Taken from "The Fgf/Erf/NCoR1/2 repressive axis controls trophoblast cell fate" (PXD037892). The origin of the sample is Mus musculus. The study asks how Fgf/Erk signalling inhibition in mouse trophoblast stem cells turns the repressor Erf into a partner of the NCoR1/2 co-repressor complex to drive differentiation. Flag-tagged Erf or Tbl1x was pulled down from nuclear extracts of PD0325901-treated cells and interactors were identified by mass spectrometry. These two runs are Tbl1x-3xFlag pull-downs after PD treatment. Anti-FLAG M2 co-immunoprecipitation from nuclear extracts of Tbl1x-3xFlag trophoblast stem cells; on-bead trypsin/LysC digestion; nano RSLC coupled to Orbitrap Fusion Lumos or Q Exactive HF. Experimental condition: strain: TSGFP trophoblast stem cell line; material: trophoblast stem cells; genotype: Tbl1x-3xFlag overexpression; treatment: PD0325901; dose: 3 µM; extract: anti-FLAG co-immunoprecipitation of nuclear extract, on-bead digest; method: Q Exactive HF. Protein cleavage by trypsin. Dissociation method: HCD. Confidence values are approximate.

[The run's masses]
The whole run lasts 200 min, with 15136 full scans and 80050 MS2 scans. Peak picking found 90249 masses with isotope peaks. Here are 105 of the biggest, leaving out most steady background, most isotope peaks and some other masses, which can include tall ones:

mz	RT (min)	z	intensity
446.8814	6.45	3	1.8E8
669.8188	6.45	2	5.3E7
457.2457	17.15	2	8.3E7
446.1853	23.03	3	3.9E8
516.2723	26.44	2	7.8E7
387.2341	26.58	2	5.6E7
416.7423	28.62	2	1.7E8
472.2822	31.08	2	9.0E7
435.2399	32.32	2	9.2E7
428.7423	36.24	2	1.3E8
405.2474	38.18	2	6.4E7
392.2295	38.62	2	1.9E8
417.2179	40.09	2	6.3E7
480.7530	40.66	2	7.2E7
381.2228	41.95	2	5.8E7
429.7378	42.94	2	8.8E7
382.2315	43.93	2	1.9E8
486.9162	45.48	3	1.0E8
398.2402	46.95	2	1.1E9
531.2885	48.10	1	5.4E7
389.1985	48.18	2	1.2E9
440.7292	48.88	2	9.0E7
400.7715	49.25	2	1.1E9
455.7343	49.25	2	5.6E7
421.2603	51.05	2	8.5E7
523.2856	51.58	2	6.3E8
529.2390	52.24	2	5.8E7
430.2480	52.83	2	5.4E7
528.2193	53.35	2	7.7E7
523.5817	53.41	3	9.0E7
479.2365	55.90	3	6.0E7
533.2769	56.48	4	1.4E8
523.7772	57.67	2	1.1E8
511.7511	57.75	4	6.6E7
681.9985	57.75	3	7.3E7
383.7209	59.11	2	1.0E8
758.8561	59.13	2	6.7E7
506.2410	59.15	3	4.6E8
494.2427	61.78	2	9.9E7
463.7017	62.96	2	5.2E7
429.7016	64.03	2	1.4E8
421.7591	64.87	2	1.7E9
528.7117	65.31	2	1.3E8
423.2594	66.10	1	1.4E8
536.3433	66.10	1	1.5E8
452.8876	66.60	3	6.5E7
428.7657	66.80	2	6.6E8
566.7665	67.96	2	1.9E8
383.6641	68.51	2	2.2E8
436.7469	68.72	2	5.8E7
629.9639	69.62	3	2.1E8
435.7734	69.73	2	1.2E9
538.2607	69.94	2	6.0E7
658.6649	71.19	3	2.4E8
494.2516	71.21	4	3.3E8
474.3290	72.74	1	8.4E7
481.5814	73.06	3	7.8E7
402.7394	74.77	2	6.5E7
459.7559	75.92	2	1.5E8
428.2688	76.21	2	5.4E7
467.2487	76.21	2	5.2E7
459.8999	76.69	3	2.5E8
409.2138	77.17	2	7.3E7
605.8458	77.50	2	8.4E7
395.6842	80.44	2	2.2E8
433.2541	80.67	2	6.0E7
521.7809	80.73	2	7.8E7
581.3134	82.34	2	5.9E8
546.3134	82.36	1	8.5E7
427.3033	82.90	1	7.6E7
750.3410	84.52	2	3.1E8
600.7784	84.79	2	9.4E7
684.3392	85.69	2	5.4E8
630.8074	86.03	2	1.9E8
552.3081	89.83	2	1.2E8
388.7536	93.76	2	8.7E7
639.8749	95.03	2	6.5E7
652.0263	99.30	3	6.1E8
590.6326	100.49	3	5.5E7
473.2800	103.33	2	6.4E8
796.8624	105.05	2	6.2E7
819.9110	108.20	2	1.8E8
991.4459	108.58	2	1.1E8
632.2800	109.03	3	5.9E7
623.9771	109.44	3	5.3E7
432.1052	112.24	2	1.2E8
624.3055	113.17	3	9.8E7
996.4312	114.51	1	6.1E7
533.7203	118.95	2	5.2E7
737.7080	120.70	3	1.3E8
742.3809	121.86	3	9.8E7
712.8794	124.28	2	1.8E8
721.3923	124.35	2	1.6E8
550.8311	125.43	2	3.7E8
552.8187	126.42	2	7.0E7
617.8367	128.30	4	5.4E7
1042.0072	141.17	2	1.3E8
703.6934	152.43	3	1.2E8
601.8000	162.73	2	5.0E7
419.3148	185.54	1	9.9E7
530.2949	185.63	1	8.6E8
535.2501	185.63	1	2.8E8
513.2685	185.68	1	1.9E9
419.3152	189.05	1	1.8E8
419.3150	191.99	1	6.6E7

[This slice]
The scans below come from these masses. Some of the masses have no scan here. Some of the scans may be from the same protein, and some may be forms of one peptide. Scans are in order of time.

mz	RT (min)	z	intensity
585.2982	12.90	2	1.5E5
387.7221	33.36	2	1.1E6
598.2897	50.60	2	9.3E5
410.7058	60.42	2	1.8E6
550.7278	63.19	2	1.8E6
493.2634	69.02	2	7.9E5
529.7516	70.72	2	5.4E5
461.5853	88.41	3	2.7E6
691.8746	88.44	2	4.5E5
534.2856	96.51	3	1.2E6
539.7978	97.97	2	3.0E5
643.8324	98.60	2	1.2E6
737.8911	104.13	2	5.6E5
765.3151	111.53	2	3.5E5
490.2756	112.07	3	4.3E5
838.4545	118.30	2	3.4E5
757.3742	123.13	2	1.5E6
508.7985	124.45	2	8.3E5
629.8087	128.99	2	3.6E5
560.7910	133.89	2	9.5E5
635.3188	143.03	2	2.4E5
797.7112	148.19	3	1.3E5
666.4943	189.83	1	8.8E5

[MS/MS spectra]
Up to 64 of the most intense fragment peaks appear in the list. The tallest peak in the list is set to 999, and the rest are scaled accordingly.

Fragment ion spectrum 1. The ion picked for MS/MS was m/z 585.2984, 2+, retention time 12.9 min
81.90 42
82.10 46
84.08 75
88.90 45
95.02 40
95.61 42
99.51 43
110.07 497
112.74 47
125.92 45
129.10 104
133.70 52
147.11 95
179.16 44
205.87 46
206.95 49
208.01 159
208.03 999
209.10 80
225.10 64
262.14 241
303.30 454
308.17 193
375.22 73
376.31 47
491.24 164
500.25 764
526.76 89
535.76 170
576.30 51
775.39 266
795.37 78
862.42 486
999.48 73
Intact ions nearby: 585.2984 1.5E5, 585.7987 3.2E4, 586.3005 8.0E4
Annotation: 147.11 y1+ +K; 262.14 y2+ +D; 375.22 y3+ +I; 775.39 y7+; 862.42 y8+ +S; 999.48 y9+ +H; 500.25 y9++; 535.76 y10++ +A; 308.17 b3+ +VAH; 795.37 b8+; 129.10 y1-H2O+; 491.24 y9-H2O++; 526.76 y10-H2O++; 576.30 precursor-H2O++; 209.10 int. AH; 225.10 int. HS; 84.08 immonium K-NH3; 110.07 immonium H
Best match: VAHSGSQQIDK [99%]
Protein: SCY1-like protein 2 (Scyl2, Q8CFE4)

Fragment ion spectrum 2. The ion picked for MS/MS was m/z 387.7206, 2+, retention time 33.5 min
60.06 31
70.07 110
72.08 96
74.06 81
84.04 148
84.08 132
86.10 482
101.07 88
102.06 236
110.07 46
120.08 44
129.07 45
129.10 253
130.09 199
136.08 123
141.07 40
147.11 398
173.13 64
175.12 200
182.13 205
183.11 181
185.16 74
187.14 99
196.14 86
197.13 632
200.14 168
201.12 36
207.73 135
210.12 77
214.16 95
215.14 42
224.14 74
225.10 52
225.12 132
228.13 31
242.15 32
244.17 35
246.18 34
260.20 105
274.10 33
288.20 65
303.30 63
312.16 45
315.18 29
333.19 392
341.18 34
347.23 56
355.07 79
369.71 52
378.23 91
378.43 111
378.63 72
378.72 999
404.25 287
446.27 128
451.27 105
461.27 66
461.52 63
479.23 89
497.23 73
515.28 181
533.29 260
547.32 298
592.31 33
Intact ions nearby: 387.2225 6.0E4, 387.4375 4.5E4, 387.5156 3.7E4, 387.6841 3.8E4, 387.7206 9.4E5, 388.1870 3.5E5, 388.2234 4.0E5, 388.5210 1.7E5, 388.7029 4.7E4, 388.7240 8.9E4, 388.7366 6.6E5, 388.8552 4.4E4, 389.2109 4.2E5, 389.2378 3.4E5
Annotation: 147.11 y1+ +K; 260.20 y2+ +L; 347.23 y3+ +S; 404.25 y4+ +G; 533.29 y5+ +E; 242.15 b2+ +QL; 129.10 y1-H2O+; 130.09 y1-NH3+; 515.28 y5-H2O+; 315.18 y6-NH3++; 224.14 b2-H2O+; 225.12 b2-NH3+; 497.23 b5-H2O+; 101.07 a1+; 214.16 a2+; 378.72 precursor-H2O++; 274.10 int. EGS; 84.04 immonium E-H2O; 84.08 immonium K-NH3; 86.10 immonium L/I; 102.06 immonium E
Best match: QLEGSLK [99%]
Protein: Ribosomal biogenesis protein LAS1L (Las1l, A2BE28)

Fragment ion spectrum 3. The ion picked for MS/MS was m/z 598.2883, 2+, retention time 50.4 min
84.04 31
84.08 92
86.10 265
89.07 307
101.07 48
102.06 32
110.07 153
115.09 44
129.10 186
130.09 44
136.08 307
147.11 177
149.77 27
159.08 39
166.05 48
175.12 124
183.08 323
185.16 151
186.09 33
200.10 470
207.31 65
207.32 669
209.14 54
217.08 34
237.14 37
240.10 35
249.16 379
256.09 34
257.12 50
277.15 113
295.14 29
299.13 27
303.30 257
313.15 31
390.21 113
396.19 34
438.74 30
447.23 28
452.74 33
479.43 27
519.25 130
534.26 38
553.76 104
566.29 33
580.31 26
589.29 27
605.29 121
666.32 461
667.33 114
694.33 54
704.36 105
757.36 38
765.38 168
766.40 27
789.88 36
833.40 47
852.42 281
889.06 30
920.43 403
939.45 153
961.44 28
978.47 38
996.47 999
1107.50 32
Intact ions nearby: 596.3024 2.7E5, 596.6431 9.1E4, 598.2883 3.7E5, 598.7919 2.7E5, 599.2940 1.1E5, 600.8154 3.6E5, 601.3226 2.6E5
Annotation: 175.12 y1+ +R; 390.21 y3+ +NT; 519.25 y4+ +E; 666.32 y5+ +F; 765.38 y6+ +V; 852.42 y7+ +S; 939.45 y8+ +S; 996.47 y9+ +G; 200.10 b2+ +AQ; 257.12 b3+ +G; 978.47 y9-H2O+; 1107.50 y10-NH3+; 553.76 y10-H2O++; 183.08 b2-NH3+; 240.10 b3-NH3+; 589.29 precursor-H2O++; 186.09 int. QG; 84.04 immonium E-H2O; 101.07 immonium Q; 102.06 immonium E
Best match: AQGSSVFENTR [99%]
Protein: Ribosomal biogenesis protein LAS1L (Las1l, A2BE28)

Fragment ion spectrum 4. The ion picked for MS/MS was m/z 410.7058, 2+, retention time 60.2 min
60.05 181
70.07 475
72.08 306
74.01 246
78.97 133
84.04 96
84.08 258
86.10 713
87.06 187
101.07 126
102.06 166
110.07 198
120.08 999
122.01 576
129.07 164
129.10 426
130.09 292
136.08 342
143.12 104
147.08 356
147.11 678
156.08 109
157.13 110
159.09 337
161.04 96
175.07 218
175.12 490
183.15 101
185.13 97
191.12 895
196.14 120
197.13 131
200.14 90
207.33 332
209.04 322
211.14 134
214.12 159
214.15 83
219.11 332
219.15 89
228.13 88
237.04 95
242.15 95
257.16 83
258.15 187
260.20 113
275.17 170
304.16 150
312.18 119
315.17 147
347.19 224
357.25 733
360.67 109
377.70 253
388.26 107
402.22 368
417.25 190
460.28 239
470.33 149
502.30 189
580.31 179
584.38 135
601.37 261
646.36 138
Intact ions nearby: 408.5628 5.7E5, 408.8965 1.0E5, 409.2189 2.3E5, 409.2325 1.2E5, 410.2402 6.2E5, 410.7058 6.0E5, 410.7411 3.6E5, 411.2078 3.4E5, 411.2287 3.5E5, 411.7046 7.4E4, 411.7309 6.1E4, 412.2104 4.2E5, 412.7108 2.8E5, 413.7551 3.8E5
Annotation: 147.11 y1+ +K; 260.20 y2+ +L; 357.25 y3+ +P; 470.33 y4+ +L; 584.38 y5+ +N; 237.04 b2+ +C(+45.99)S; 129.10 y1-H2O+; 130.09 y1-NH3+; 122.01 a1+; 209.04 a2+; 315.17 int. SNL; 60.05 immonium S; 70.07 immonium P; 84.08 immonium K-NH3; 86.10 immonium L/I; 87.06 immonium N
Best match: C(+45.99)SNLPLK [98%]
Protein: Ribosomal biogenesis protein LAS1L (Las1l, A2BE28)

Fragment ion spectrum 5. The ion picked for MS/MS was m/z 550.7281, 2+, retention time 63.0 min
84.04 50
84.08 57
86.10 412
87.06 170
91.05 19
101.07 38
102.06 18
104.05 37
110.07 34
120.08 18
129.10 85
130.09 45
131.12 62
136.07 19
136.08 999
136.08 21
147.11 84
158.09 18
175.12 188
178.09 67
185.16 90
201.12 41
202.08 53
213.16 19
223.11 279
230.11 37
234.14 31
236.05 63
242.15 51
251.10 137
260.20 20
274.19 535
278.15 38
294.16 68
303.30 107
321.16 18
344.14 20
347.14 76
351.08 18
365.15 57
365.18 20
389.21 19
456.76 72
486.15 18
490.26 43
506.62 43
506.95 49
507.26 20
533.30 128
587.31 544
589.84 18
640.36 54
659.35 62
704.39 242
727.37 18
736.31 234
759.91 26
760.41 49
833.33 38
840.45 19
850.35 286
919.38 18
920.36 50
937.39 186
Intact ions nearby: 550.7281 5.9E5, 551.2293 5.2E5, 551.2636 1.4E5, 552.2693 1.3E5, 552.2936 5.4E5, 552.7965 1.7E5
Annotation: 175.12 y1+ +R; 274.19 y2+ +V; 389.21 y3+ +D; 490.26 y4+ +T; 587.31 y5+ +P; 294.16 y5++; 736.31 y6+ +C(+45.99); 850.35 y7+ +N; 937.39 y8+ +S; 251.10 b2+ +YS; 365.15 b3+ +N; 158.09 y1-NH3+; 833.33 y7-NH3+; 919.38 y8-H2O+; 920.36 y8-NH3+; 347.14 b3-H2O+; 223.11 a2+; 202.08 int. SN; 351.08 int. SNC(+45.99); 87.06 immonium N; 136.08 immonium Y
Best match: YSNC(+45.99)PTDVR [99%]
Protein: Origin recognition complex subunit 4 (Orc4, O88708)

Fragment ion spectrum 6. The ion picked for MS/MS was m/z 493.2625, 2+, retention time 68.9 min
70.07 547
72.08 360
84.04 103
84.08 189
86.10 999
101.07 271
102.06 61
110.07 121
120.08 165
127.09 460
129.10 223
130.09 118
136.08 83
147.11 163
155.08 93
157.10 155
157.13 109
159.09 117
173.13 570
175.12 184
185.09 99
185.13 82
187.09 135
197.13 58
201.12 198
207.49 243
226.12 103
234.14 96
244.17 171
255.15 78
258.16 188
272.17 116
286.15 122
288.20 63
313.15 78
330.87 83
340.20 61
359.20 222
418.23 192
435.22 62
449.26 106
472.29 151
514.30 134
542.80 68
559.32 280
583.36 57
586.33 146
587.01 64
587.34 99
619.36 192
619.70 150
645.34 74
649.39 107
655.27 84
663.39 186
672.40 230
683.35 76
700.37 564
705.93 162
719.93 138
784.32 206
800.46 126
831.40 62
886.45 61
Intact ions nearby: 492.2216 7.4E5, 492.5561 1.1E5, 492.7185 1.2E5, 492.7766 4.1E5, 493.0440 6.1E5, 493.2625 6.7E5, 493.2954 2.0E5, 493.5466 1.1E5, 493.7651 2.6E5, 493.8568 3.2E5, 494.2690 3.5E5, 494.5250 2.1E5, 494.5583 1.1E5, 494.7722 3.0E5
Annotation: 175.12 y1+ +R; 272.17 y2+ +P; 359.20 y3+ +S; 472.29 y4+ +L; 586.33 y5+ +N; 700.37 y6+ +N; 886.45 y7+ +W; 286.15 b2+ +VW; 255.15 y2-NH3+; 683.35 y6-NH3+; 435.22 y7-NH3++; 258.16 a2+; 70.07 immonium P; 72.08 immonium V; 86.10 immonium L/I; 159.09 immonium W
Best match: VWNNLSPR [99%]
Protein: Ribosomal biogenesis protein LAS1L (Las1l, A2BE28)

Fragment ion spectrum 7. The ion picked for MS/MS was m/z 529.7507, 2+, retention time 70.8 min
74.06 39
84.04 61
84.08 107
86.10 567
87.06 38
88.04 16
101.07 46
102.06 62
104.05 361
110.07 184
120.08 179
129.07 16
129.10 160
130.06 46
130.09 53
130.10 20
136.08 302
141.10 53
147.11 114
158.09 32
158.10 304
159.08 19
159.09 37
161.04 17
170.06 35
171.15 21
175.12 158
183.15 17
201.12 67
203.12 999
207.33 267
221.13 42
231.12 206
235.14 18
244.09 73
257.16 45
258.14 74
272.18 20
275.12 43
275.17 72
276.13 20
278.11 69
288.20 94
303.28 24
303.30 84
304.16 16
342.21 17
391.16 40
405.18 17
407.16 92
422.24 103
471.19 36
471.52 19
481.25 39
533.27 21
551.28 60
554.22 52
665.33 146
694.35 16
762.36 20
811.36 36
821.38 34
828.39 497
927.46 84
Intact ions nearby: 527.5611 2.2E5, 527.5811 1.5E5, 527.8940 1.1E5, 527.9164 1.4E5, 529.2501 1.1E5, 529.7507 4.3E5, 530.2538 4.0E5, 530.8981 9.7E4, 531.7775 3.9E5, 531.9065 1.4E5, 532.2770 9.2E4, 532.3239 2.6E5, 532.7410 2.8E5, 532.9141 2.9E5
Annotation: 147.11 y1+ +K; 275.17 y2+ +Q; 422.24 y3+ +F; 551.28 y4+ +E; 665.33 y5+ +N; 828.39 y6+ +Y; 927.46 y7+ +V; 231.12 b2+ +MV; 129.10 y1-H2O+; 130.09 y1-NH3+; 257.16 y2-H2O+; 258.14 y2-NH3+; 533.27 y4-H2O+; 811.36 y6-NH3+; 203.12 a2+; 244.09 int. NE; 276.13 int. FQ; 278.11 int. YN; 391.16 int. NEF; 405.18 int. EFQ; 407.16 int. YNE; 554.22 int. YNEF; 84.04 immonium E-H2O; 84.08 immonium K-NH3; 87.06 immonium N; 101.07 immonium Q; 102.06 immonium E; 104.05 immonium M; 120.08 immonium F; 136.08 immonium Y
Best match: MVYNEFQK [99%]
Protein: Origin recognition complex subunit 4 (Orc4, O88708)

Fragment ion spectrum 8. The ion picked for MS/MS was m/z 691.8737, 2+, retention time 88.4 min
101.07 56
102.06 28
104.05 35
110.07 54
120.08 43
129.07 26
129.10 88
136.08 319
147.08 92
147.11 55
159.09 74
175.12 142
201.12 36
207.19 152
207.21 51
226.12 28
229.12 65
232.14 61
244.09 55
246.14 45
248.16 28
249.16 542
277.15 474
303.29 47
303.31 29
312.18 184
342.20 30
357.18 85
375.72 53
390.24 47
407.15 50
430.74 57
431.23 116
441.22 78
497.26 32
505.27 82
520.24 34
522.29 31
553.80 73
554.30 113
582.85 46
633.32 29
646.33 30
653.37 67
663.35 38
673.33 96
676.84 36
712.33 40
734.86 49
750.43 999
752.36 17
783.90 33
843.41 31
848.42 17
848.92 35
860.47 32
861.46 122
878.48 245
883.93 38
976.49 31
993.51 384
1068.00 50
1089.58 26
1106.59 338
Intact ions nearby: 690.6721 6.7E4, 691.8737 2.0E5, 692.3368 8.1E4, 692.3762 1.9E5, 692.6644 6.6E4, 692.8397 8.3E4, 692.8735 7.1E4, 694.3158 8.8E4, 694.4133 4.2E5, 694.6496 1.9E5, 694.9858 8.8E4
Annotation: 175.12 y1+ +R; 312.18 y2+ +H; 441.22 y3+ +E; 554.30 y4+ +I; 653.37 y5+ +V; 750.43 y6+ +P; 375.72 y6++; 878.48 y7+ +Q; 993.51 y8+ +D; 497.26 y8++; 1106.59 y9+ +L; 553.80 y9++; 277.15 b2+ +YL; 390.24 b3+ +L; 505.27 b4+ +D; 633.32 b5+ +Q; 860.47 y7-H2O+; 861.46 y7-NH3+; 430.74 y7-H2O++; 431.23 y7-NH3++; 976.49 y8-NH3+; 1089.58 y9-NH3+; 249.16 a2+; 201.12 int. LD-CO; 226.12 int. QP; 229.12 int. LD; 244.09 int. DQ; 342.20 int. LLD; 357.18 int. LDQ; 101.07 immonium Q; 102.06 immonium E; 110.07 immonium H; 136.08 immonium Y
Best match: YLLDQPVIEHR [99%]
Protein: Ribosomal biogenesis protein LAS1L (Las1l, A2BE28)

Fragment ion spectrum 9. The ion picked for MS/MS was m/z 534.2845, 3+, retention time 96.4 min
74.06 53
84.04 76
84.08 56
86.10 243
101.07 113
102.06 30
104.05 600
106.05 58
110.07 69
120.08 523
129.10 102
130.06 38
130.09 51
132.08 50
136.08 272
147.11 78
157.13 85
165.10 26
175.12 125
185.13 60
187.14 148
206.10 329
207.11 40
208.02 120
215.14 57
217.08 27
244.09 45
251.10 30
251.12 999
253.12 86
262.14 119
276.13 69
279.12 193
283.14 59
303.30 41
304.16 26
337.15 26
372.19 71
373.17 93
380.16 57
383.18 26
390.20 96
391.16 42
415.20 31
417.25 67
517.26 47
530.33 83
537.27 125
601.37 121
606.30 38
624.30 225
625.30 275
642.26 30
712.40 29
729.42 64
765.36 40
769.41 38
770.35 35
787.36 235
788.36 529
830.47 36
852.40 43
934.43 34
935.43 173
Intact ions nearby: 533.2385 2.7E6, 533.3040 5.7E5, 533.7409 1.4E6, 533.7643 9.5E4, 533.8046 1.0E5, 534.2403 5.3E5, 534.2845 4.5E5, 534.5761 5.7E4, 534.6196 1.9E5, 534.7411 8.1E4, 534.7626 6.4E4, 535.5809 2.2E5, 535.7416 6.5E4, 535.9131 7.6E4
Annotation: 175.12 y1+ +R; 304.16 y2+ +E; 417.25 y3+ +L; 530.33 y4+ +L; 601.37 y5+ +A; 729.42 y6+ +Q; 830.47 y7+ +T; 712.40 y6-NH3+; 606.30 b6-H2O+; 74.06 immonium T; 84.04 immonium E-H2O; 86.10 immonium L/I; 101.07 immonium Q; 102.06 immonium E; 110.07 immonium H; 120.08 immonium F
Best match: GLHSQTFTQALLER [99%]
Protein: Ribosomal biogenesis protein LAS1L (Las1l, A2BE28)

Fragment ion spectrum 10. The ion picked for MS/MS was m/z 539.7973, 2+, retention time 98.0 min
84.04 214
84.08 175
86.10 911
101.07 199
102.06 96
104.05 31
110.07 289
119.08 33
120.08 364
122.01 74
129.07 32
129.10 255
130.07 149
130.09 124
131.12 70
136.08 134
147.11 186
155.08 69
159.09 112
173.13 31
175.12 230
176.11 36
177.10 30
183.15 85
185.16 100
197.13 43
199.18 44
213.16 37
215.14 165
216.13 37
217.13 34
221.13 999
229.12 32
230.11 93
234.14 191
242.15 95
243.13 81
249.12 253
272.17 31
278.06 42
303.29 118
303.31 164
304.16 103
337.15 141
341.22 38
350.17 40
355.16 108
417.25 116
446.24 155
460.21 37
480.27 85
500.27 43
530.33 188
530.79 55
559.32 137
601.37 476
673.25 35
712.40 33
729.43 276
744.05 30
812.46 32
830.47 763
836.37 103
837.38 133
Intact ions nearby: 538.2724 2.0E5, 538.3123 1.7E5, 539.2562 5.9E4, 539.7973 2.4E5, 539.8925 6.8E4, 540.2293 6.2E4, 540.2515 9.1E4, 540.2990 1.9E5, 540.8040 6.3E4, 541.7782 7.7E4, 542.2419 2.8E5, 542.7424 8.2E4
Compared with scan 9, the neutral mass is about 522.25 Da lighter. Recurring here: scan 9's y1+, y2+, y3+, y4+, y5+, y6+ and y7+.
Annotation: 175.12 y1+ +R; 304.16 y2+ +E; 417.25 y3+ +L; 530.33 y4+ +L; 601.37 y5+ +A; 729.43 y6+ +Q; 830.47 y7+ +T; 249.12 b2+ +TF; 350.17 b3+ +T; 712.40 y6-NH3+; 812.46 y7-H2O+; 480.27 y8-H2O++; 221.13 a2+; 530.79 precursor-H2O++; 215.14 int. LE-CO; 230.11 int. TQ; 243.13 int. LE; 84.04 immonium E-H2O; 86.10 immonium L/I; 101.07 immonium Q; 102.06 immonium E; 120.08 immonium F
Best match: TFTQALLER [99%]
Protein: Ribosomal biogenesis protein LAS1L (Las1l, A2BE28)

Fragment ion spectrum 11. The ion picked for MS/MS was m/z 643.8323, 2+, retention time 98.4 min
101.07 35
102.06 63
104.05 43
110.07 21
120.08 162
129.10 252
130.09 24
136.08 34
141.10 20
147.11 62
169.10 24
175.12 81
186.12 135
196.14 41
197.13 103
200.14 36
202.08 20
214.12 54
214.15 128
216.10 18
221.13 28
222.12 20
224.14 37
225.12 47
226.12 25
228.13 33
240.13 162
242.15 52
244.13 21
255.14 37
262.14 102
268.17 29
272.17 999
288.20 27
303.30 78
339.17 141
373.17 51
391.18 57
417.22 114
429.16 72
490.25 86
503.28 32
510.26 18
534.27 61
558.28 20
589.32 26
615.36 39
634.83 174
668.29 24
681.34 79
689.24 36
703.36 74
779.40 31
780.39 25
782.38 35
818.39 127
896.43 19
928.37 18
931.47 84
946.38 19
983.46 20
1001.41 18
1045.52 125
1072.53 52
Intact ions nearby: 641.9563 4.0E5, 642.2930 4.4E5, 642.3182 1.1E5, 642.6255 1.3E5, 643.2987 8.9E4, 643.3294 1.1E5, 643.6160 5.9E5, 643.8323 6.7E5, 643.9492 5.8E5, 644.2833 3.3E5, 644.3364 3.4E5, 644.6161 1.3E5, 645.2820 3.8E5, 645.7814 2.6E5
Annotation: 147.11 y1+ +K; 262.14 y2+ +D; 391.18 y3+ +E; 490.25 y4+ +V; 589.32 y5+ +V; 703.36 y6+ +N; 818.39 y7+ +D; 931.47 y8+ +L; 1045.52 y9+ +N; 242.15 b2+ +QL; 129.10 y1-H2O+; 130.09 y1-NH3+; 244.13 y2-H2O+; 373.17 y3-H2O+; 224.14 b2-H2O+; 225.12 b2-NH3+; 339.17 b3-NH3+; 779.40 b7-H2O+; 780.39 b7-NH3+; 101.07 a1+; 214.15 a2+; 634.83 precursor-H2O++; 102.06 immonium E
Best match: QLNLDNVVEDK [99%]
Protein: Origin recognition complex subunit 4 (Orc4, O88708)

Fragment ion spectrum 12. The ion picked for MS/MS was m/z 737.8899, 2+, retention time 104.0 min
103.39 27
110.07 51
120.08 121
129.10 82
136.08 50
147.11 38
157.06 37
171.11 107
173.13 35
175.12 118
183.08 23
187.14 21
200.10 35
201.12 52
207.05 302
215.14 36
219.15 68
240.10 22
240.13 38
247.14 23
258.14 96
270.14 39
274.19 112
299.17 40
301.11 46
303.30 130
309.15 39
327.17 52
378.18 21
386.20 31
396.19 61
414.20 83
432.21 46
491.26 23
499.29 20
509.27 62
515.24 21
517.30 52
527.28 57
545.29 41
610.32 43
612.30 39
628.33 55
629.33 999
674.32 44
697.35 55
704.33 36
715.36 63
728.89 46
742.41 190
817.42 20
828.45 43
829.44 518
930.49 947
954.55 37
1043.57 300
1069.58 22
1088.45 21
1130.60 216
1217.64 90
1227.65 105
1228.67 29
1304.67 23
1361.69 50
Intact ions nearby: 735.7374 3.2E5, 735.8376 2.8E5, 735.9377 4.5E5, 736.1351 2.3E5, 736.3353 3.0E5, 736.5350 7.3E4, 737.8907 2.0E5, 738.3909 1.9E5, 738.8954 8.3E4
Annotation: 175.12 y1+ +R; 274.19 y2+ +V; 629.33 y5+ +PEE; 742.41 y6+ +I; 829.44 y7+ +S; 930.49 y8+ +T; 1043.57 y9+ +L; 1130.60 y10+ +S; 1217.64 y11+ +S; 1304.67 y12+ +S; 1361.69 y13+ +G; 171.11 b2+ +LG; 258.14 b3+ +S; 432.21 b5+ +SS; 545.29 b6+ +L; 386.20 y3-NH3+; 515.24 y4-NH3+; 612.30 y5-NH3+; 240.13 b3-H2O+; 327.17 b4-H2O+; 414.20 b5-H2O+; 527.28 b6-H2O+; 628.33 b7-H2O+; 715.36 b8-H2O+; 828.45 b9-H2O+; 517.30 a6+; 728.89 precursor-H2O++; 173.13 int. SL-CO; 187.14 int. LT-CO; 201.12 int. SL; 215.14 int. LT
Best match: LGSSSLTSIPEEVR [99%]
Protein: SCY1-like protein 2 (Scyl2, Q8CFE4)

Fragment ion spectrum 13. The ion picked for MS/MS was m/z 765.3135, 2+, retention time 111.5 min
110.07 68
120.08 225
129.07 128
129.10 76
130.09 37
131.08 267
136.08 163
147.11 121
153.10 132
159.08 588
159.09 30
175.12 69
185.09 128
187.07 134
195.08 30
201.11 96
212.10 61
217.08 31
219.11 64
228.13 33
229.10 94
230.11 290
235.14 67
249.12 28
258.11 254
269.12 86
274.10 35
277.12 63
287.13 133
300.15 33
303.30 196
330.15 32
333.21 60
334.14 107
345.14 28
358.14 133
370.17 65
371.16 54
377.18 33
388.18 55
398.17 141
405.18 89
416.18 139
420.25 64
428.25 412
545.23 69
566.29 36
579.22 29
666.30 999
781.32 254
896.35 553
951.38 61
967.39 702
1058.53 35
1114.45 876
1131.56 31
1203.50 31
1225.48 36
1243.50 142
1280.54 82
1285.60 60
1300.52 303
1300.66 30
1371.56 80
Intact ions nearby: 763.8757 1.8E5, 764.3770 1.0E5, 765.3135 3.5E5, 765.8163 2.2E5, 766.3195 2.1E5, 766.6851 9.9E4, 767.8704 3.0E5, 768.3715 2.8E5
Annotation: 147.11 y1+ +K; 333.21 y3+ +SV; 420.25 y4+ +S; 666.30 y6+ +PC(+45.99); 781.32 y7+ +D; 896.35 y8+ +D; 967.39 y9+ +A; 1114.45 y10+ +F; 1243.50 y11+ +E; 1300.52 y12+ +G; 1371.56 y13+ +A; 159.08 b2+ +SA; 230.11 b3+ +A; 287.13 b4+ +G; 416.18 b5+ +E; 129.10 y1-H2O+; 130.09 y1-NH3+; 1225.48 y11-H2O+; 212.10 b3-H2O+; 269.12 b4-H2O+; 398.17 b5-H2O+; 545.23 b6-H2O+; 131.08 a2+; 388.18 a5+; 129.07 int. AG; 187.07 int. GE; 219.11 int. FA; 249.12 int. EF-CO; 258.11 int. AGE; 277.12 int. EF; 334.14 int. GEF; 405.18 int. AGEF; 120.08 immonium F
Best match: SAAGEFADDPC(+45.99)SSVK [99%]
Protein: Catenin alpha-1 (Ctnna1, P26231)

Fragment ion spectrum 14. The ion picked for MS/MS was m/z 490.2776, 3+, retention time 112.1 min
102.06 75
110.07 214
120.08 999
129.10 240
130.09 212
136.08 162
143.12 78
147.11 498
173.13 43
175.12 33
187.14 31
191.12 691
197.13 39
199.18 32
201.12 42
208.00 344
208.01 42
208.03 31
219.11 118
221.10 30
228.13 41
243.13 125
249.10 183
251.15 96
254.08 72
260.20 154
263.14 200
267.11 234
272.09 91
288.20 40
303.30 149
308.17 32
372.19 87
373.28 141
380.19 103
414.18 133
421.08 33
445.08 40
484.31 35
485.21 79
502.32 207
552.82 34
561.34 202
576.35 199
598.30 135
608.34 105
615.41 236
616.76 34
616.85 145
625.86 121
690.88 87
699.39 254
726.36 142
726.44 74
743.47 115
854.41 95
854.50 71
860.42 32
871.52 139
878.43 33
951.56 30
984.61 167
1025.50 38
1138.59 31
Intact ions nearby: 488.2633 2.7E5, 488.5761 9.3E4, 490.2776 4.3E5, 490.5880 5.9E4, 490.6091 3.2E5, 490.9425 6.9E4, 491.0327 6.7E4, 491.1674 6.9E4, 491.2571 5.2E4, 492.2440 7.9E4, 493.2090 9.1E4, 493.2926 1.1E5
Annotation: 147.11 y1+ +K; 260.20 y2+ +I; 373.28 y3+ +L; 187.14 y3++; 502.32 y4+ +E; 615.41 y5+ +L; 743.47 y6+ +Q; 871.52 y7+ +Q; 984.61 y8+ +L; 561.34 y9++ +H; 625.86 y10++ +E; 699.39 y11++ +F; 219.11 b2+ +AF; 485.21 b4+ +EH; 598.30 b5+ +L; 726.36 b6+ +Q; 854.41 b7+ +Q; 129.10 y1-H2O+; 130.09 y1-NH3+; 484.31 y4-H2O+; 726.44 y6-NH3+; 854.50 y7-NH3+; 552.82 y9-NH3++; 616.85 y10-H2O++; 690.88 y11-NH3++; 191.12 a2+; 243.13 int. LE; 249.10 int. EH-H2O; 251.15 int. HL; 267.11 int. EH; 380.19 int. EHL; 414.18 int. FEH; 102.06 immonium E; 110.07 immonium H; 120.08 immonium F
Best match: AFEHLQQLELIK [99%]
Protein: Origin recognition complex subunit 4 (Orc4, O88708)

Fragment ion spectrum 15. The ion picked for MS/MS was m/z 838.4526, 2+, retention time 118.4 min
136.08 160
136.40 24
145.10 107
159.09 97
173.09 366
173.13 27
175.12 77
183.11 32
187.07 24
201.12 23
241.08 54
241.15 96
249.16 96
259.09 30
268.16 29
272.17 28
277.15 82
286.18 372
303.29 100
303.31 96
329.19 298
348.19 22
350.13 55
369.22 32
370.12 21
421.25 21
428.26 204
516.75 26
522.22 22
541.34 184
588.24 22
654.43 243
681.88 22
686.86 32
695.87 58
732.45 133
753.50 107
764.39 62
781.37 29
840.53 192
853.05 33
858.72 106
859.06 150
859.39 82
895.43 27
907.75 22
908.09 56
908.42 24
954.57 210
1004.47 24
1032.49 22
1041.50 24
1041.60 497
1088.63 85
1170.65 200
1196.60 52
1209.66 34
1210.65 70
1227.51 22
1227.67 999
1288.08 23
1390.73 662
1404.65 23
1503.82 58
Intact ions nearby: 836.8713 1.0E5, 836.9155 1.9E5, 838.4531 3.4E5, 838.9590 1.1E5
Annotation: 175.12 y1+ +R; 272.17 y2+ +P; 329.19 y3+ +G; 428.26 y4+ +V; 541.34 y5+ +I; 654.43 y6+ +L; 753.50 y7+ +V; 840.53 y8+ +S; 954.57 y9+ +N; 1041.60 y10+ +S; 1170.65 y11+ +E; 1227.67 y12+ +G; 1390.73 y13+ +Y; 695.87 y13++; 1503.82 y14+ +I; 173.09 b2+ +TA; 286.18 b3+ +I; 1209.66 y12-H2O+; 1210.65 y12-NH3+; 686.86 y13-H2O++; 268.16 b3-H2O+; 1004.47 b10-H2O+; 145.10 a2+; 187.07 int. GE; 249.16 int. IY-CO; 277.15 int. IY; 348.19 int. AIY; 350.13 int. YGE; 136.08 immonium Y
Best match: TAIYGESNSVLIVGPR [99%]
Protein: Origin recognition complex subunit 4 (Orc4, O88708)

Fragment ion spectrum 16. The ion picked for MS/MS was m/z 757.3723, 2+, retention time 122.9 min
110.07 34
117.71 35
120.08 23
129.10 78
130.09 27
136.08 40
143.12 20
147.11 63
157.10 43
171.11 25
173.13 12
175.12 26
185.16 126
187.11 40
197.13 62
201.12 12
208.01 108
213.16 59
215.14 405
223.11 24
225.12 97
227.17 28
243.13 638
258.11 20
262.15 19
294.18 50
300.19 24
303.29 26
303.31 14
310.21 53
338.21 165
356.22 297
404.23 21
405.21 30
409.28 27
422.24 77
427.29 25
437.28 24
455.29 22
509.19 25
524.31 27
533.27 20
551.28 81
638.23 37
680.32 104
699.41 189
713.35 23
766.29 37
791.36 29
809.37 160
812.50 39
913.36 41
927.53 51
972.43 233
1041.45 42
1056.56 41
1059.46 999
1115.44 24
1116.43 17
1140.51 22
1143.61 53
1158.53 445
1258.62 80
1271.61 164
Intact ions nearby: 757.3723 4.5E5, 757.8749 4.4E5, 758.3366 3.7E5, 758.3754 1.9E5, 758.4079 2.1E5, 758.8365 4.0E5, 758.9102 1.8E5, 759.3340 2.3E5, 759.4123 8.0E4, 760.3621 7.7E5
Annotation: 147.11 y1+ +K; 294.18 y2+ +F; 422.24 y3+ +Q; 551.28 y4+ +E; 680.32 y5+ +E; 809.37 y6+ +E; 972.43 y7+ +Y; 1059.46 y8+ +S; 1158.53 y9+ +V; 1271.61 y10+ +L; 243.13 b2+ +EL; 356.22 b3+ +L; 455.29 b4+ +V; 129.10 y1-H2O+; 130.09 y1-NH3+; 404.23 y3-H2O+; 405.21 y3-NH3+; 533.27 y4-H2O+; 791.36 y6-H2O+; 1041.45 y8-H2O+; 1140.51 y9-H2O+; 225.12 b2-H2O+; 338.21 b3-H2O+; 437.28 b4-H2O+; 524.31 b5-H2O+; 215.14 a2+; 427.29 a4+; 185.16 int. LV-CO; 187.11 int. VS; 213.16 int. LV; 227.17 int. LL; 258.11 int. EQ; 300.19 int. LVS; 509.19 int. SYEE; 120.08 immonium F; 136.08 immonium Y
Best match: ELLVSYEEEQFK [99%]
Protein: Ribosomal biogenesis protein LAS1L (Las1l, A2BE28)

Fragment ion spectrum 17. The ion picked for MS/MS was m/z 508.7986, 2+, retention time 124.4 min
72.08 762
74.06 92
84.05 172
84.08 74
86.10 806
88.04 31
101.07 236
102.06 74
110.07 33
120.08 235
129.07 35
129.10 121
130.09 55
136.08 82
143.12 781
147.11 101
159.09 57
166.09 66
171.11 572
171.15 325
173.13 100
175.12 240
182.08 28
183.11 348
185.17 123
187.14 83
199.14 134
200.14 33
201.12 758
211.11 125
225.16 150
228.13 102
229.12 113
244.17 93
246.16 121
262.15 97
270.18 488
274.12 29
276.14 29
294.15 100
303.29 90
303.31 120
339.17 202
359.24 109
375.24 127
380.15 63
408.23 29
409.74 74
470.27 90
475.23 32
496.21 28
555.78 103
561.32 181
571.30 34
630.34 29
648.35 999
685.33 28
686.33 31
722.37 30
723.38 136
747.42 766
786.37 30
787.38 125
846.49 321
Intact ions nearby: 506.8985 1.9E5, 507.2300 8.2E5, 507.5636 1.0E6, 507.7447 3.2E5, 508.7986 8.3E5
Annotation: 175.12 y1+ +R; 262.15 y2+ +S; 375.24 y3+ +L; 561.32 y4+ +W; 648.35 y5+ +S; 747.42 y6+ +V; 846.49 y7+ +V; 171.11 b2+ +GI; 270.18 b3+ +V; 630.34 y5-H2O+; 143.12 a2+; 171.15 int. VV-CO; 173.13 int. LS-CO; 183.11 int. LS-H2O; 199.14 int. VV; 201.12 int. LS; 274.12 int. SW; 72.08 immonium V; 86.10 immonium L/I; 159.09 immonium W
Best match: GIVVSWLSR [99%]
Protein: Ribosomal biogenesis protein LAS1L (Las1l, A2BE28)

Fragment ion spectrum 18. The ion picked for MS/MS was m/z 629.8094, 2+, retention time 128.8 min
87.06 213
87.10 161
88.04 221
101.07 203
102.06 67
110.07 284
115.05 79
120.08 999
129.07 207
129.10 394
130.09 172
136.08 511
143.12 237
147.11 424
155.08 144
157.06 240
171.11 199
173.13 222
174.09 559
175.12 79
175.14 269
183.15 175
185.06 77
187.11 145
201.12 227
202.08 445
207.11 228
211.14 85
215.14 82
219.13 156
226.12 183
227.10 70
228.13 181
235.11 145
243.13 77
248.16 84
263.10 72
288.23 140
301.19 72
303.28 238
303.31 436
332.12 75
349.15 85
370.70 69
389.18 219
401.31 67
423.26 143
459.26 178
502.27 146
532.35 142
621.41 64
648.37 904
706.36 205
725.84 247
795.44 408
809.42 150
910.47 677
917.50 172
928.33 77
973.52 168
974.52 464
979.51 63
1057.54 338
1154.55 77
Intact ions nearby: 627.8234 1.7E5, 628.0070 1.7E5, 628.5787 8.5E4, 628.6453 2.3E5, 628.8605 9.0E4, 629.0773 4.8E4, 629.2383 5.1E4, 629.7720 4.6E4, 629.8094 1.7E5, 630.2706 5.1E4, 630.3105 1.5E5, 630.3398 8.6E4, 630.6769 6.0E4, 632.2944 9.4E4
Annotation: 147.11 y1+ +K; 423.26 y3+ +YL; 648.37 y5+ +PQ; 795.44 y6+ +F; 910.47 y7+ +D; 1057.54 y8+ +F; 202.08 b2+ +NS; 349.15 b3+ +F; 129.10 y1-H2O+; 130.09 y1-NH3+; 185.06 b2-NH3+; 332.12 b3-NH3+; 87.06 a1+; 174.09 a2+; 207.11 int. SF-CO; 226.12 int. PQ; 235.11 int. SF; 263.10 int. FD; 389.18 int. PQY; 502.27 int. PQYL; 88.04 immonium D; 101.07 immonium Q; 120.08 immonium F; 136.08 immonium Y
Best match: NSFDFPQYLK [99%]
Protein: Origin recognition complex subunit 4 (Orc4, O88708)

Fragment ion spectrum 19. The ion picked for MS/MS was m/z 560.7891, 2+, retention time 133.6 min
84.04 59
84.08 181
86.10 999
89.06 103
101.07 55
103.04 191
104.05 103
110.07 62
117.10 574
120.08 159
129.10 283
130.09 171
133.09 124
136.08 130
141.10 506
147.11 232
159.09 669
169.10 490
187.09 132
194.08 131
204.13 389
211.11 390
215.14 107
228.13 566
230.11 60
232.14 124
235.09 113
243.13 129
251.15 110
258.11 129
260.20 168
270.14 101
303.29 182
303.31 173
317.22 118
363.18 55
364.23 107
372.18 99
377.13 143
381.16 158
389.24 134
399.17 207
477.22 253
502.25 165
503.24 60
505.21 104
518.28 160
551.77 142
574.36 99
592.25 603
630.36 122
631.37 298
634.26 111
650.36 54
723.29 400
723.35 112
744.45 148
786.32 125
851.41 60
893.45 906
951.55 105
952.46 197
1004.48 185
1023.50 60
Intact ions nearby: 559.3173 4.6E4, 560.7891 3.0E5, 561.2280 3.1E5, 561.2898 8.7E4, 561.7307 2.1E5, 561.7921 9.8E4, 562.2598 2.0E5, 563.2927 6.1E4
Annotation: 147.11 y1+ +K; 260.20 y2+ +L; 389.24 y3+ +E; 518.28 y4+ +E; 631.37 y5+ +L; 744.45 y6+ +I; 893.45 y7+ +C(+45.99); 228.13 b2+ +VQ; 377.13 b3+ +C(+45.99); 129.10 y1-H2O+; 130.09 y1-NH3+; 1004.48 y8-NH3+; 502.25 y8-H2O++; 211.11 b2-NH3+; 372.18 int. LEE; 505.21 int. C(+45.99)ILE; 84.04 immonium E-H2O; 84.08 immonium K-NH3; 86.10 immonium L/I; 101.07 immonium Q
Best match: VQC(+45.99)ILEELK [99%]
Protein: Ribosomal biogenesis protein LAS1L (Las1l, A2BE28)

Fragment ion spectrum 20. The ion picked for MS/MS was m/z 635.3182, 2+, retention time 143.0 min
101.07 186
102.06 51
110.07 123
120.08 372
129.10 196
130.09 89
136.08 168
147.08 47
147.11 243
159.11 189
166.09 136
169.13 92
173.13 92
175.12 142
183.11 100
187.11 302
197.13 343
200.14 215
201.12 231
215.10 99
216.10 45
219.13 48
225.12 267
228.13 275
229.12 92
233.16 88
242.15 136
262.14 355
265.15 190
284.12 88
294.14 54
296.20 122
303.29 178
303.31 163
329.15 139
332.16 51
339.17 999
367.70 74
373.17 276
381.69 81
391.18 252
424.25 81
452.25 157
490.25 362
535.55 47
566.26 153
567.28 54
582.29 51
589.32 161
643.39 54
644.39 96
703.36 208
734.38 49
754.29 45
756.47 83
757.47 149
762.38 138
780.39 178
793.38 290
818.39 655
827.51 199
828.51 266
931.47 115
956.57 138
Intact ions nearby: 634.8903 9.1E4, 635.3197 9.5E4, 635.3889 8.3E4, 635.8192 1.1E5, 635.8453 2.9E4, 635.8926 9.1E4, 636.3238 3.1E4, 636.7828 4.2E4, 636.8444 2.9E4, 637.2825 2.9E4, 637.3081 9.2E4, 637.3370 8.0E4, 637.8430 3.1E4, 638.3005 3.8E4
Against scan 11, the neutral mass is about 17.03 Da lighter. Recurring here: scan 11's y1+, y2+, y3+, y4+, y5+, y6+, y7+ and y8+. Shifted by that mass: scan 11's b2+ to 225.12.
Annotation: 147.11 y1+ +K; 262.14 y2+ +D; 391.18 y3+ +E; 490.25 y4+ +V; 589.32 y5+ +V; 703.36 y6+ +N; 818.39 y7+ +D; 931.47 y8+ +L; 225.12 b2+ +(-17.03)-QL; 339.17 b3+ +N; 452.25 b4+ +L; 567.28 b5+ +D; 780.39 b7+ +NV; 129.10 y1-H2O+; 130.09 y1-NH3+; 373.17 y3-H2O+; 762.38 b7-H2O+; 197.13 a2+; 424.25 a4+; 200.14 int. LN-CO; 201.12 int. LD-CO; 228.13 int. LN; 229.12 int. LD; 329.15 int. DNV; 101.07 immonium Q; 102.06 immonium E
Best match: (-17.03)-QLNLDNVVEDK [99%]
Protein: Origin recognition complex subunit 4 (Orc4, O88708)

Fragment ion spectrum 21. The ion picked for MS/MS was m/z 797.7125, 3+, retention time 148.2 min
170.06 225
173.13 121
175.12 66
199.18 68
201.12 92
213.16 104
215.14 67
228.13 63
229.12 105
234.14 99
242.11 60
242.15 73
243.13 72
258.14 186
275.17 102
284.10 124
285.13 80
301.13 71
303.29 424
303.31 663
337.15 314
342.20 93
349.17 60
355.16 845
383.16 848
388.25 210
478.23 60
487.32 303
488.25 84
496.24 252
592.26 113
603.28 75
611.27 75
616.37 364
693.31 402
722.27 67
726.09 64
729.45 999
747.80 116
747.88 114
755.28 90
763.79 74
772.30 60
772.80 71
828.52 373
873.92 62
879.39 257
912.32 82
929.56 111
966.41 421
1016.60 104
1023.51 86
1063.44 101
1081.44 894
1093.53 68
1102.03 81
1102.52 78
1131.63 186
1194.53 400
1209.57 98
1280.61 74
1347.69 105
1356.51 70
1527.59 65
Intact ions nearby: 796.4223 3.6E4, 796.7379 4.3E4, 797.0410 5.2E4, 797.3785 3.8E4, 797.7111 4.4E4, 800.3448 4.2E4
Annotation: 275.17 y2+ +QK; 388.25 y3+ +L; 487.32 y4+ +V; 616.37 y5+ +E; 729.45 y6+ +L; 828.52 y7+ +V; 929.56 y8+ +T; 1016.60 y9+ +S; 1131.63 y10+ +D; 1347.69 y12+ +SE; 873.92 y15++ +HC(+45.99)L; 1102.03 y19++; 301.13 b2+ +WN; 258.14 y2-NH3+; 1093.53 y19-NH3++; 284.10 b2-NH3+; 912.32 b7-NH3+; 1356.51 b11-NH3+; 722.27 b12-NH3++; 772.30 b13-H2O++; 772.80 b13-NH3++; 342.20 int. VLE
Best match: WNENVHC(+45.99)LSEDSTVLEVLQK with an M+2 precursor [98%]
Protein: Origin recognition complex subunit 4 (Orc4, O88708)

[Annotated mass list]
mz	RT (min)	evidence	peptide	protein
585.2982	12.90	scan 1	VAHSGSQQIDK	Scyl2
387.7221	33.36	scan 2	QLEGSLK	Las1l
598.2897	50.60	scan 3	AQGSSVFENTR	Las1l
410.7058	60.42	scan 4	C(+45.99)SNLPLK	Las1l
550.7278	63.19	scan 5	YSNC(+45.99)PTDVR	Orc4
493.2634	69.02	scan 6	VWNNLSPR	Las1l
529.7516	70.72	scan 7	MVYNEFQK	Orc4
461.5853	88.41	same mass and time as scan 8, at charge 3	YLLDQPVIEHR	Las1l
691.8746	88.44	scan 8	YLLDQPVIEHR	Las1l
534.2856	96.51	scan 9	GLHSQTFTQALLER	Las1l
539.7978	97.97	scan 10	TFTQALLER	Las1l
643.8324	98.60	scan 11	QLNLDNVVEDK	Orc4
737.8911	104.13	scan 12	LGSSSLTSIPEEVR	Scyl2
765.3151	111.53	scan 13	SAAGEFADDPC(+45.99)SSVK	Ctnna1
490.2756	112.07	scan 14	AFEHLQQLELIK	Orc4
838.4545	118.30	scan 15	TAIYGESNSVLIVGPR	Orc4
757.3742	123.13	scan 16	ELLVSYEEEQFK	Las1l
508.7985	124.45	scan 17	GIVVSWLSR	Las1l
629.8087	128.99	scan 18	NSFDFPQYLK	Orc4
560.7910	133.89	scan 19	VQC(+45.99)ILEELK	Las1l
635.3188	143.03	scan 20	(-17.03)-QLNLDNVVEDK	Orc4
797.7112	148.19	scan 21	WNENVHC(+45.99)LSEDSTVLEVLQK with an M+2 precursor	Orc4
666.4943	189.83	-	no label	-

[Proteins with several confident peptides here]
- Scans 1 and 12: 2 peptides of SCY1-like protein 2 (Scyl2, Q8CFE4). These scans cover residues 288-301 and 637-647 of its 930 residues.
- Scans 2, 3, 4, 6, 8, 9, 10, 16, 17 and 19: 10 peptides of Ribosomal biogenesis protein LAS1L (Las1l, A2BE28). These scans cover residues 25-33, 118-124, 173-179, 255-266, 280-296, 372-385, 655-665 and 715-725 of its 776 residues.
- Scans 5, 7, 11, 14, 15, 18, 20 and 21: 7 peptides of Origin recognition complex subunit 4 (Orc4, O88708). These scans cover residues 52-67, 114-124, 216-225, 246-265, 345-352, 372-383 and 415-423 of its 433 residues.